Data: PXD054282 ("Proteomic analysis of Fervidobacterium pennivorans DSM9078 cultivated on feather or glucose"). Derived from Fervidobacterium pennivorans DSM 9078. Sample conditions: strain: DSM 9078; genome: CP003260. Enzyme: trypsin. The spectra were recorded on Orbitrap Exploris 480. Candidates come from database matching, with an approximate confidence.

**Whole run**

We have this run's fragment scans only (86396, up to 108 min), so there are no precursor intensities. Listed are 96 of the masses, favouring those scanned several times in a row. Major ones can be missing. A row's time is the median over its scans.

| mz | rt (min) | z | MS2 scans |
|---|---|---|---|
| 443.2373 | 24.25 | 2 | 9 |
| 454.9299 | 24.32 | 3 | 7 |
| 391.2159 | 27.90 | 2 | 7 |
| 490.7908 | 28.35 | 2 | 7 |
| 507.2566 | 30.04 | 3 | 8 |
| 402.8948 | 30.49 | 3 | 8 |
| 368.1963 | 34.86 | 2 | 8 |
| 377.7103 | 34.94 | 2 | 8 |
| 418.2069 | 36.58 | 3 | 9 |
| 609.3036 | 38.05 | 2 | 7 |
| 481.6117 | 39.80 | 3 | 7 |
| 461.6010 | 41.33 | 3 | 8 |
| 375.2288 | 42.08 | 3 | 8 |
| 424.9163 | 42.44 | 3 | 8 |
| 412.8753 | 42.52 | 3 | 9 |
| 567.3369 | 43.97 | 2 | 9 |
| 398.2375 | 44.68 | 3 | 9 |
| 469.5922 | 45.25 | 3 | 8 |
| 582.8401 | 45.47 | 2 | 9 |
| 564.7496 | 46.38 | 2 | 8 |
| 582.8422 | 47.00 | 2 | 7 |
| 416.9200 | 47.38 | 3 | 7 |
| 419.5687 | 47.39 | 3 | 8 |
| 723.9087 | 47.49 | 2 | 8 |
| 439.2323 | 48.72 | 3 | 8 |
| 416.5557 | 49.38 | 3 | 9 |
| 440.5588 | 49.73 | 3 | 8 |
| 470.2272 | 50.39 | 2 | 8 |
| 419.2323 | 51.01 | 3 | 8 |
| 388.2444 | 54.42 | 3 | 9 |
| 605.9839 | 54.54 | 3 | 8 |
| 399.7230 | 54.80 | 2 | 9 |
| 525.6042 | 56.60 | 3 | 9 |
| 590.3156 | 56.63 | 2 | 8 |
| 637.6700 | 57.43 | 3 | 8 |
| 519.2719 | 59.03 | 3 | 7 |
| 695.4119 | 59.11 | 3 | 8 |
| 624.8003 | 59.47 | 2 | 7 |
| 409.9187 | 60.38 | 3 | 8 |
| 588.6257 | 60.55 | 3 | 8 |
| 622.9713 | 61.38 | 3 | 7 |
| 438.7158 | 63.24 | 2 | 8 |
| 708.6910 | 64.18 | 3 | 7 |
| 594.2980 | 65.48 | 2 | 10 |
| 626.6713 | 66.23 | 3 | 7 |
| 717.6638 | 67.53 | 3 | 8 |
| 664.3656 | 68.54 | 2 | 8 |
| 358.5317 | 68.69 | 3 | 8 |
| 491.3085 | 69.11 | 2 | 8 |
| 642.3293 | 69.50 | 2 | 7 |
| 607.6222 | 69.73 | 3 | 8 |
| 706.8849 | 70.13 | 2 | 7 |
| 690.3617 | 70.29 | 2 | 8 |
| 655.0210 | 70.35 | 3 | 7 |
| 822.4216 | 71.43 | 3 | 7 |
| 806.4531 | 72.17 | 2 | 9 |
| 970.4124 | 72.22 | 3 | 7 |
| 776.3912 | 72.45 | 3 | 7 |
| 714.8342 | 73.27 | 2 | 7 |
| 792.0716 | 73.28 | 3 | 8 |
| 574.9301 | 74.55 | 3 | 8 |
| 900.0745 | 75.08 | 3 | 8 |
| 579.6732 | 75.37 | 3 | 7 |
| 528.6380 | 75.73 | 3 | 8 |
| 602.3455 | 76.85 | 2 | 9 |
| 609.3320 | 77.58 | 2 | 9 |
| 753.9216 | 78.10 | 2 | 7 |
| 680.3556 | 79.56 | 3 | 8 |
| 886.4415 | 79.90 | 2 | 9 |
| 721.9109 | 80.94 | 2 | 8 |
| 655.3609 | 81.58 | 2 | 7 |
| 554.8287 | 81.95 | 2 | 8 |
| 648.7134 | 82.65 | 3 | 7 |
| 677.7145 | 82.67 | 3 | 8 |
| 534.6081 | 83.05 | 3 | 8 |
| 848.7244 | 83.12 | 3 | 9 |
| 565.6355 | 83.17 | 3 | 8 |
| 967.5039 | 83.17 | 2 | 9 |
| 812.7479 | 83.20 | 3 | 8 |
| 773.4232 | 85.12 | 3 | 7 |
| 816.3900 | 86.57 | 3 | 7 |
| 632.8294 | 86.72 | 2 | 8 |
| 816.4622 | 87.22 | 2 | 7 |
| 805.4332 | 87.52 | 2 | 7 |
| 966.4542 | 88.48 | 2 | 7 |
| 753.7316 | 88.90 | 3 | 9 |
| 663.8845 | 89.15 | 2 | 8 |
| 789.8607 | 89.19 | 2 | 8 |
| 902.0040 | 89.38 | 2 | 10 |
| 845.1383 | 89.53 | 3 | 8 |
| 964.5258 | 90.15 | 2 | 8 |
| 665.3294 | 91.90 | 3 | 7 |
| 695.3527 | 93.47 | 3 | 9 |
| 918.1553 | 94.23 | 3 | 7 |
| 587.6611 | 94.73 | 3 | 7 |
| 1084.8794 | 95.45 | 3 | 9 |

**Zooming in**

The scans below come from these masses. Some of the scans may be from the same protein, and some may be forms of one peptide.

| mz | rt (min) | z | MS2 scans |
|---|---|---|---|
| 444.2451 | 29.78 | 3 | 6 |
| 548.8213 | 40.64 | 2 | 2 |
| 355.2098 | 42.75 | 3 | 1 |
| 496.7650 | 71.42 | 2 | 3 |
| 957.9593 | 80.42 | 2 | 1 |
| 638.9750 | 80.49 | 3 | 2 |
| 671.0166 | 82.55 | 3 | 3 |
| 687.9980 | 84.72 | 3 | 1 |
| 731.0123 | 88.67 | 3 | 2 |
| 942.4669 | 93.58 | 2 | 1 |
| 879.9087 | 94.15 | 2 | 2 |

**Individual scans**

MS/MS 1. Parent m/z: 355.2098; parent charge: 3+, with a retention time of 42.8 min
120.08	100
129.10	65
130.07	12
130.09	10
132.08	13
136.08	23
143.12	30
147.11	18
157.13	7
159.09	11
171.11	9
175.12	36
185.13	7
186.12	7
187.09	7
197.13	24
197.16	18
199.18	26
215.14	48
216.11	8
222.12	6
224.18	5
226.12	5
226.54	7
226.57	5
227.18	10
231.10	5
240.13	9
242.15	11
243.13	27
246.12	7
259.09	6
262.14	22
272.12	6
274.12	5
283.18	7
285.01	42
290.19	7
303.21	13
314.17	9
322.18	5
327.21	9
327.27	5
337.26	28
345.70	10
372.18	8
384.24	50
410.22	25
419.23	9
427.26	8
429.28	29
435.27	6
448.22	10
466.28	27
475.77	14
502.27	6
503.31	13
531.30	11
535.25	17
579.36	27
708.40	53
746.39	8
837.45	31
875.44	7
Peak identities: y1 +R at 175.12, y2 +K at 303.21, y3 +Y at 466.28, y4 +L at 579.36, y4 2+ at 290.19, y5 +E at 708.40, y6 +E at 837.45, y6 2+ at 419.23, y7 2+ +L at 475.77, b2 +IL at 227.18, y5-H2O 2+ at 345.70, y6-H2O 2+ at 410.22, a2 at 199.18, int(LEE) at 372.18, Imm-Y at 136.08
Peptide: ILEELYKR [confident, 99%]

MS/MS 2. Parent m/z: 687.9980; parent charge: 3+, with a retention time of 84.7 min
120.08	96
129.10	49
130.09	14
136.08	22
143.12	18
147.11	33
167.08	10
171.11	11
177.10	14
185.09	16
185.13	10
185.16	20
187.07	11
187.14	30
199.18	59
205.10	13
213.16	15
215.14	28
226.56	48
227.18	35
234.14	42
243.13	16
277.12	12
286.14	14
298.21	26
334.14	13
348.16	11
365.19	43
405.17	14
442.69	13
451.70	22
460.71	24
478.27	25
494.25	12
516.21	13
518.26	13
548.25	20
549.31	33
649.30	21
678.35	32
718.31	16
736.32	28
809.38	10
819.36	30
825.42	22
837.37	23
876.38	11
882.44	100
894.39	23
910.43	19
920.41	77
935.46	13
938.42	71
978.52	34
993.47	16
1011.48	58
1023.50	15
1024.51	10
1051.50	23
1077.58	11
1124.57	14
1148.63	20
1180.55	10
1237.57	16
Peak identities: y1 +K at 147.11, y2 +S at 234.14, y3 +M at 365.19, y4 +L at 478.27, y5 +A at 549.31, y6 +E at 678.35, y7 +F at 825.42, y8 +G at 882.44, y9 +E at 1011.48, y10 +L at 1124.57, b4 at 548.25, b5 +T at 649.30, b6 +S at 736.32, b7 +T at 837.37, b8 +T at 938.42, b9 +L at 1051.50, b10 +E at 1180.55, b11 +G at 1237.57, y1-H2O at 129.10, y1-NH3 at 130.09, y3-NH3 at 348.16, y9-H2O at 993.47, b6-H2O at 718.31, b7-H2O at 819.36, b8-H2O at 920.41, b8-H2O 2+ at 460.71, a7 at 809.38, a8 at 910.43, int(GF-CO) at 177.10, int(AL) at 185.13, int(EG) at 187.07, int(TL-CO) at 187.14, int(GF) at 205.10, int(TL) at 215.14, int(LE) at 243.13, int(FE) at 277.12, int(EGF) at 334.14, Imm-F at 120.08
Peptide: FREDTSTTLEGFEALMSK [confident, 99%]

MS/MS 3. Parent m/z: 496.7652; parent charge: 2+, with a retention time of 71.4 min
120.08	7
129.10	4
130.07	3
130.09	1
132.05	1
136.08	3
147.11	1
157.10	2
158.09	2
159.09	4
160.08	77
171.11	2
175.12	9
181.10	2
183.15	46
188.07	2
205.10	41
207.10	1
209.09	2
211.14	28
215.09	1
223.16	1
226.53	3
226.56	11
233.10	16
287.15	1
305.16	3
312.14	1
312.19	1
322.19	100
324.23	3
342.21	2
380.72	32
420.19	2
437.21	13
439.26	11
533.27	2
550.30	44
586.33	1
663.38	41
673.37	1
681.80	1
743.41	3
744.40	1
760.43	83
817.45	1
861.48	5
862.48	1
Peak identities: y1 +R at 175.12, y2 +F at 322.19, y3 +D at 437.21, y4 +I at 550.30, y5 +L at 663.38, y6 +P at 760.43, y6 2+ at 380.72, y7 +T at 861.48, b2 +MT at 233.10, y1-NH3 at 158.09, y2-NH3 at 305.16, y3-NH3 at 420.19, y4-NH3 at 533.27, y6-NH3 at 743.41, b2-H2O at 215.09, b3-H2O at 312.14, a2 at 205.10, int(PL-CO) at 183.15, int(PL) at 211.14, int(PLI) at 324.23, int(PLID) at 439.26, int(PLIDF) at 586.33, Imm-F at 120.08
Peptide: MTPLIDFR [confident, 99%]

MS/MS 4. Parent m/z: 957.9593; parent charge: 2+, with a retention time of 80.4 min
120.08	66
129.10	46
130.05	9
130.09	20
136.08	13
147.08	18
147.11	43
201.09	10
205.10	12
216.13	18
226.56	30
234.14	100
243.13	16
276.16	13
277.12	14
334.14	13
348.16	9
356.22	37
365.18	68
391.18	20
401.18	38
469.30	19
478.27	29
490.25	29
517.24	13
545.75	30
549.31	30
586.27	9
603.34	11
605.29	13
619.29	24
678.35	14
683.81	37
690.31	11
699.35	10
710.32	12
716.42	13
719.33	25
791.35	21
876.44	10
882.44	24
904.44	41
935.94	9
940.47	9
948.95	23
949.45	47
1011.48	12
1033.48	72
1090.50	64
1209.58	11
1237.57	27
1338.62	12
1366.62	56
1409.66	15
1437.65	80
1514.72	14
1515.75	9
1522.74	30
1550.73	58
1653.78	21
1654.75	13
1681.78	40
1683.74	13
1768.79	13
Against scan 2, the neutral mass is about 147.07 Da lighter. Recurring here: that scan's y1, y2, y3, y4, y5, y6, y8 and y9. Moved by the same mass: scan 2's b4 to 401.18 (b3 here), b7 to 690.31 (b6 here), b8 to 791.35 (b7 here), b9 to 904.44 (b8 here), b10 to 1033.48 (b9 here).
Peak identities: y1 +K at 147.11, y2 +S at 234.14, y3 +M at 365.18, y4 +L at 478.27, y5 +A at 549.31, y6 +E at 678.35, y8 +GF at 882.44, y9 +E at 1011.48, b3 +RED at 401.18, b6 +TST at 690.31, b7 +T at 791.35, b8 +L at 904.44, b9 +E at 1033.48, b9 2+ at 517.24, b10 +G at 1090.50, b10 2+ at 545.75, b11 +F at 1237.57, b11 2+ at 619.29, b12 +E at 1366.62, b12 2+ at 683.81, b13 +A at 1437.65, b13 2+ at 719.33, b14 +L at 1550.73, b15 +M at 1681.78, b16 +S at 1768.79, y1-H2O at 129.10, y1-NH3 at 130.09, y2-H2O at 216.13, y3-NH3 at 348.16, b13-H2O 2+ at 710.32, a8 at 876.44, a11 at 1209.58, a12 at 1338.62, a13 at 1409.66, a14 at 1522.74, a15 at 1653.78, precursor-H2O 2+ at 948.95, precursor-NH3 2+ at 949.45, int(EA) at 201.09, int(GF) at 205.10, int(LE) at 243.13, int(FE) at 277.12, int(EGF) at 334.14, int(TSTT) at 391.18, Imm-F at 120.08
Peptide: REDTSTTLEGFEALMSK [confident, 99%]

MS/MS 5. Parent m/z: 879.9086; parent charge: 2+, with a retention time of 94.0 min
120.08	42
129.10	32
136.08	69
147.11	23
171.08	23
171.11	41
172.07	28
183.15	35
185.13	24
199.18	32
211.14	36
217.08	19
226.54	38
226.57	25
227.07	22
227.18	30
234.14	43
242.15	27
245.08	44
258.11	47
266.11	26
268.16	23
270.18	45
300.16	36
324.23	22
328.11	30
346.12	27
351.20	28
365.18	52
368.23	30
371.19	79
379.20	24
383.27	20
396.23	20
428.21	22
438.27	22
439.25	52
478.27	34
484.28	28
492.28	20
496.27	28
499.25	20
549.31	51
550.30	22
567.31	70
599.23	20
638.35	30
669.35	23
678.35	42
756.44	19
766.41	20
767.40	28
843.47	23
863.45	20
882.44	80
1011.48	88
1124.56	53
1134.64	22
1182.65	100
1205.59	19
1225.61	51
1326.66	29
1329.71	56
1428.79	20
Relative to scan 4, the neutral mass is about 156.10 Da lighter. Shared peaks include scan 4's y1, y2, y3, y4, y5, y6, y8 and y9. Shifted by that mass: scan 4's b3 to 245.08 (b2 here).
Peak identities: y1 +K at 147.11, y2 +S at 234.14, y3 +M at 365.18, y4 +L at 478.27, y5 +A at 549.31, y6 +E at 678.35, y8 +GF at 882.44, y9 +E at 1011.48, y10 +L at 1124.56, y11 +T at 1225.61, y12 +T at 1326.66, b2 +ED at 245.08, b3 +T at 346.12, y1-H2O at 129.10, b2-H2O at 227.07, b3-H2O at 328.11, a2 at 217.08, int(LEG) at 300.16, Imm-F at 120.08
Peptide: EDTSTTLEGFEALMSK [confident, 99%]
Looks chimeric with: GNYSFGLTEQLVFPEISPDQIKR (3+), giving b2 at 172.07, y6 at 756.44, y7 at 843.47, y10 at 1182.65, y11 at 1329.71, y12 at 1428.79

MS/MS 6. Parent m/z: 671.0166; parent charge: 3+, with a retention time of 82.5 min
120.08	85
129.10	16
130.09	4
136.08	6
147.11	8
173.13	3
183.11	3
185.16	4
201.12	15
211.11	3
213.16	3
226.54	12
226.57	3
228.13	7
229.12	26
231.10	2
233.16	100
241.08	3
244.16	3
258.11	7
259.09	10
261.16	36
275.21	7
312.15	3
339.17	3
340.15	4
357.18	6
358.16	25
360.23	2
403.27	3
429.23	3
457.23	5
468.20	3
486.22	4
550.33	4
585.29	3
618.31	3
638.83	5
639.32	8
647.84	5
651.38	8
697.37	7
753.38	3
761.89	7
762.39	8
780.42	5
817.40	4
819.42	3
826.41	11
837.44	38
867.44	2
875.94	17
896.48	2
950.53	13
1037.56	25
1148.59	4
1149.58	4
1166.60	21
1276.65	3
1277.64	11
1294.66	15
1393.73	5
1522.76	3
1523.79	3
Peak identities: y1 +K at 147.11, y2 +K at 275.21, y3 +Q at 403.27, y4 +F at 550.33, y5 +T at 651.38, y6 +E at 780.42, y7 +G at 837.44, y8 +I at 950.53, y9 +S at 1037.56, y10 +E at 1166.60, y11 +Q at 1294.66, y11 2+ at 647.84, y12 +V at 1393.73, y12 2+ at 697.37, y13 2+ +E at 761.89, y14 2+ +E at 826.41, y15 2+ +V at 875.94, b2 +FI at 261.16, b3 +V at 360.23, b5 +EE at 618.31, y1-H2O at 129.10, y1-NH3 at 130.09, y10-H2O at 1148.59, y10-NH3 at 1149.58, y11-H2O at 1276.65, y11-NH3 at 1277.64, y11-H2O 2+ at 638.83, y11-NH3 2+ at 639.32, y13-NH3 2+ at 753.38, y14-H2O 2+ at 817.40, a2 at 233.16, int(SI-CO) at 173.13, int(SI-H2O) at 183.11, int(IV-CO) at 185.16, int(SI) at 201.12, int(VE-H2O) at 211.11, int(IV) at 213.16, int(VQ) at 228.13, int(VE) at 229.12, int(ET) at 231.10, int(EE-H2O) at 241.08, int(QE) at 258.11, int(EE) at 259.09, int(EVQ-H2O) at 339.17, int(VEE-H2O) at 340.15, int(EVQ) at 357.18, int(VEE) at 358.16, int(VEEV) at 457.23, int(EEVQ) at 486.22, Imm-F at 120.08, y13 2+ iso1 at 762.39
Peptide: FIVEEVQESIGETFQKK [confident, 99%]

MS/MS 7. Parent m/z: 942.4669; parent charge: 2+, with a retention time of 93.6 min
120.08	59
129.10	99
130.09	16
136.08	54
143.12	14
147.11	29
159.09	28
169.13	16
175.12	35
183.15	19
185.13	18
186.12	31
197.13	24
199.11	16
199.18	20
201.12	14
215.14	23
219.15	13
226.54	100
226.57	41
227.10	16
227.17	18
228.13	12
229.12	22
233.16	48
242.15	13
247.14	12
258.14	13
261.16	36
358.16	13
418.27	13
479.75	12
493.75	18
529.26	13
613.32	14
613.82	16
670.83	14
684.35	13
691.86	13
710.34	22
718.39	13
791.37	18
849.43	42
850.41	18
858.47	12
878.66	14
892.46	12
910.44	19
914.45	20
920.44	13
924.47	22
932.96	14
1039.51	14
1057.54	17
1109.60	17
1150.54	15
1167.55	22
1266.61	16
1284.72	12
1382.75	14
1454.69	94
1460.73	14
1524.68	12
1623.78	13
Against scan 6, the neutral mass is about 127.11 Da lighter. Recurring here: scan 6's b2 and y1. Shifted by that mass: scan 6's y7 to 710.34 (y6 here), y9 to 910.44 (y8 here), y10 to 1039.51 (y9 here), y11 to 1167.55 (y10 here), y12 to 1266.61 (y11 here).
Peak identities: y1 +K at 147.11, y6 at 710.34, y8 +SI at 910.44, y9 +E at 1039.51, y10 +Q at 1167.55, y11 +V at 1266.61, y13 +EE at 1524.68, y14 +V at 1623.78, b2 +FI at 261.16, y1-H2O at 129.10, y1-NH3 at 130.09, y2-H2O at 258.14, y10-NH3 at 1150.54, a2 at 233.16, int(VEE) at 358.16, Imm-F at 120.08
Peptide: FIVEEVQESIGETFQ[+0.9840]K [probable, 90%]

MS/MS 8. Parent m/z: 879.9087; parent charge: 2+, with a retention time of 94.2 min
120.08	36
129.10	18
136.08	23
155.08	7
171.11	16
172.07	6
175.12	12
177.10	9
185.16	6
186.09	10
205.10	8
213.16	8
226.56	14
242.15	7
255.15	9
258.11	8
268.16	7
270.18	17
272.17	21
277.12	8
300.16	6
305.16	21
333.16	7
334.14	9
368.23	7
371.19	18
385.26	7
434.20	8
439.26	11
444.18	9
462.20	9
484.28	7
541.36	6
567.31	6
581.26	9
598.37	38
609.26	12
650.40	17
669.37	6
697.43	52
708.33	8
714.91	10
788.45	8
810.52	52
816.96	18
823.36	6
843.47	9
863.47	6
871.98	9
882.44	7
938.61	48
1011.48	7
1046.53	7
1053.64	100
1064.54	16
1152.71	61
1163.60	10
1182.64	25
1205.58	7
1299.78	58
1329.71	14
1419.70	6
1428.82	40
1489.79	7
Peak identities: y8 at 882.44, y9 +E at 1011.48, y1-H2O at 129.10, Imm-F at 120.08
Peptide: EDTSTTLEGFEALMSK [possible, 60%] / other [possible, 40%]

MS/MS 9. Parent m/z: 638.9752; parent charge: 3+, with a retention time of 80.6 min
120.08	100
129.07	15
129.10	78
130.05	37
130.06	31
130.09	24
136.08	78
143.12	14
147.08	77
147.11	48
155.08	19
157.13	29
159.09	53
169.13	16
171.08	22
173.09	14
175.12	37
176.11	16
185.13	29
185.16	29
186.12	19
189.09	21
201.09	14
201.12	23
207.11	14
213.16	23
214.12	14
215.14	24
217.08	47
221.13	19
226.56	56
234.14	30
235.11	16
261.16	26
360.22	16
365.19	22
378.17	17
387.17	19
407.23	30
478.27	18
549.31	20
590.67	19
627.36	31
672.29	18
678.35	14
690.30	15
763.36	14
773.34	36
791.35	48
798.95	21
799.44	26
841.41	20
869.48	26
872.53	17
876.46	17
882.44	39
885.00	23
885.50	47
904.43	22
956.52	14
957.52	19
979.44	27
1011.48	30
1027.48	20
The same neutral mass as scan 4, in a different charge state and at about the same time. The peaks in common include scan 4's y1, y2, y3, y4, y5, y6, y8 and y9.
Peak identities: y1 +K at 147.11, y2 +S at 234.14, y3 +M at 365.19, y4 +L at 478.27, y5 +A at 549.31, y6 +E at 678.35, y8 +GF at 882.44, y9 +E at 1011.48, b6 at 690.30, b7 +T at 791.35, b8 +L at 904.43, y1-H2O at 129.10, y1-NH3 at 130.09, b6-H2O at 672.29, b7-H2O at 773.34, b7-H2O 2+ at 387.17, a7 at 763.36, Imm-F at 120.08
Peptide: REDTSTTLEGFEALMSK [confident, 99%]

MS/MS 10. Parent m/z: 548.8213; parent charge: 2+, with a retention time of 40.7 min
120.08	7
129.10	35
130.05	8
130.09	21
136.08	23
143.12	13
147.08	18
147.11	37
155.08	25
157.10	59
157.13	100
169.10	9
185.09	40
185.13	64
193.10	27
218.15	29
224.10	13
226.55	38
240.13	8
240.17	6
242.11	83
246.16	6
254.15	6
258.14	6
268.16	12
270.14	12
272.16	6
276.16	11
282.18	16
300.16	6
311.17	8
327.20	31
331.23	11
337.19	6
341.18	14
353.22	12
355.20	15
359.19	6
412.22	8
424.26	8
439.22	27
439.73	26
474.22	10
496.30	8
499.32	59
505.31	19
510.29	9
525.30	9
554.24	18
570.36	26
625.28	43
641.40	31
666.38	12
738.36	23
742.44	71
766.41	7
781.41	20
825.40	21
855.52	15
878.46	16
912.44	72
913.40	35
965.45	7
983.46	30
Peak identities: y1 +K at 147.11, y2 +A at 218.15, y3 +I at 331.23, y5 +PA at 499.32, y6 +A at 570.36, y7 +A at 641.40, y8 +T at 742.44, y9 +L at 855.52, y11 2+ +PG at 505.31, b2 +SP at 185.09, b3 +G at 242.11, b4 +L at 355.20, b9 at 766.41, y1-H2O at 129.10, y1-NH3 at 130.09, y11-H2O 2+ at 496.30, b3-H2O at 224.10, b4-H2O at 337.19, a2 at 157.10, a4 at 327.20, int(AAP) at 240.13, int(PGL) at 268.16, int(PAI) at 282.18, int(AAPA) at 311.17, int(TAAP) at 341.18, int(APAI) at 353.22
Peptide: SPGLTAAPAIAK [confident, 99%]
Looks chimeric with: LASSLADYEK (2+), giving b2 at 185.13, b3 at 272.16, y2 at 276.16, b4 at 359.19, y3 at 439.22, y4 at 554.24, y5 at 625.28, y6 at 738.36, y7 at 825.40, y8 at 912.44, y9 at 983.46

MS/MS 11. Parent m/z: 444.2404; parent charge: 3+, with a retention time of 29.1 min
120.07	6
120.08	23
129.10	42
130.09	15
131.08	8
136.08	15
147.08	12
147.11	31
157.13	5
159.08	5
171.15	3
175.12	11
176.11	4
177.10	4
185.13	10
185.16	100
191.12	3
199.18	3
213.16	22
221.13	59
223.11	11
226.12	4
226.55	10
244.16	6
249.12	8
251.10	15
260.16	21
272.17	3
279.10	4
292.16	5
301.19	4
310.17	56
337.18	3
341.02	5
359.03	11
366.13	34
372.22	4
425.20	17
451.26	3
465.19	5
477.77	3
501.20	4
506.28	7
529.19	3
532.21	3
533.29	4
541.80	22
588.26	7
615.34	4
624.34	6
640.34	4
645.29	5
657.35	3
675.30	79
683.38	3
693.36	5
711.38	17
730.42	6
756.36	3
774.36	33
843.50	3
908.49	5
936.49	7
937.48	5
Peak identities: y1 +K at 147.11, y3 +PQ at 372.22, y8 2+ at 477.77, y9 2+ +G at 506.28, y10 2+ +A at 541.80, y11 2+ +F at 615.34, b2 +TF at 249.12, y1-H2O at 129.10, y1-NH3 at 130.09, y10-NH3 2+ at 533.29, a2 at 221.13, a3 at 292.16, Imm-F at 120.08
Peptide: TFAGLRPESPQK [confident, 99%]

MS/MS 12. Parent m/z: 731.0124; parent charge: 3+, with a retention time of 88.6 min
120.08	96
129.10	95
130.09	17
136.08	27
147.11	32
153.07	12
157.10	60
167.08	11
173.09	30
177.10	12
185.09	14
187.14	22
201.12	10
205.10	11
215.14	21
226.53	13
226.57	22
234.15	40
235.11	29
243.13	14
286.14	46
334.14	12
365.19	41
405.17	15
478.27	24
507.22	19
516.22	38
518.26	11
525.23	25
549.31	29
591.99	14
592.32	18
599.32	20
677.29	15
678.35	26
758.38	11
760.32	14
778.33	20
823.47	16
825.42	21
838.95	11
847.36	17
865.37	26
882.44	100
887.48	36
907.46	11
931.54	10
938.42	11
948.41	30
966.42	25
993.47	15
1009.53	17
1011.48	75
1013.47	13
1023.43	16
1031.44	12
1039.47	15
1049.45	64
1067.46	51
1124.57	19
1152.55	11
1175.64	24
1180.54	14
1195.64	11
Compared with scan 2, the neutral mass is about 129.04 Da heavier. The peaks in common include that scan's y3, y4, y5, y6, y7, y8, y9 and y10. Shifted by that mass: scan 2's b4 to 677.29 (b5 here), b5 to 778.33 (b6 here), b6 to 865.37 (b7 here), b7 to 966.42 (b8 here), b8 to 1067.46 (b9 here).
Peak identities: y1 +K at 147.11, y2 +S at 234.15, y3 +M at 365.19, y4 +L at 478.27, y5 +A at 549.31, y6 +E at 678.35, y7 +F at 825.42, y8 +G at 882.44, y9 +E at 1011.48, y10 +L at 1124.57, b5 at 677.29, b6 +T at 778.33, b7 +S at 865.37, b8 +T at 966.42, b9 +T at 1067.46, b10 +L at 1180.54, y1-H2O at 129.10, y1-NH3 at 130.09, y9-H2O at 993.47, b6-H2O at 760.32, b7-H2O at 847.36, b8-H2O at 948.41, b9-H2O at 1049.45, b9-H2O 2+ at 525.23, a8 at 938.42, a9 at 1039.47, a10 at 1152.55, int(GF-CO) at 177.10, int(TL-CO) at 187.14, int(GF) at 205.10, int(TL) at 215.14, int(LE) at 243.13, int(EGF) at 334.14, int(GFEA) at 405.17, Imm-F at 120.08
Peptide: EFREDTSTTLEGFEALMSK [confident, 99%]

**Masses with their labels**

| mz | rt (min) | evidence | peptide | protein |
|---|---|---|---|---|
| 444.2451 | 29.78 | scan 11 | TFAGLRPESPQK | Dehydrogenase (H9UC39) |
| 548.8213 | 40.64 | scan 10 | SPGLTAAPAIAK | Dehydrogenase (H9UC39) |
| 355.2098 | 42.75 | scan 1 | ILEELYKR | Dehydrogenase (H9UC39) |
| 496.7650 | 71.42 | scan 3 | MTPLIDFR | Dehydrogenase (H9UC39) |
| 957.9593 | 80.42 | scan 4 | REDTSTTLEGFEALMSK | Dehydrogenase (H9UC39) |
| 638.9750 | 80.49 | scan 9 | REDTSTTLEGFEALMSK | Dehydrogenase (H9UC39) |
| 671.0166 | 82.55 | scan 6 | FIVEEVQESIGETFQKK | Dehydrogenase (H9UC39) |
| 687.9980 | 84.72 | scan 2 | FREDTSTTLEGFEALMSK | Dehydrogenase (H9UC39) |
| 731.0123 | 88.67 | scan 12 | EFREDTSTTLEGFEALMSK | Dehydrogenase (H9UC39) |
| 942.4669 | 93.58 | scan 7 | FIVEEVQESIGETFQ[+0.9840]K | Dehydrogenase (H9UC39) |
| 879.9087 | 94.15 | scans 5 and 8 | EDTSTTLEGFEALMSK | Dehydrogenase (H9UC39) |

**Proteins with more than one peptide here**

- Scans 1, 2, 3, 4, 5, 6, 7, 9, 10, 11 and 12: 10 peptides of Dehydrogenase (Ferpe_0972, H9UC39). These scans cover residues 98-105, 276-294, 298-305, 310-321 and 341-369 of its 480 residues. Scan 8 may belong here too.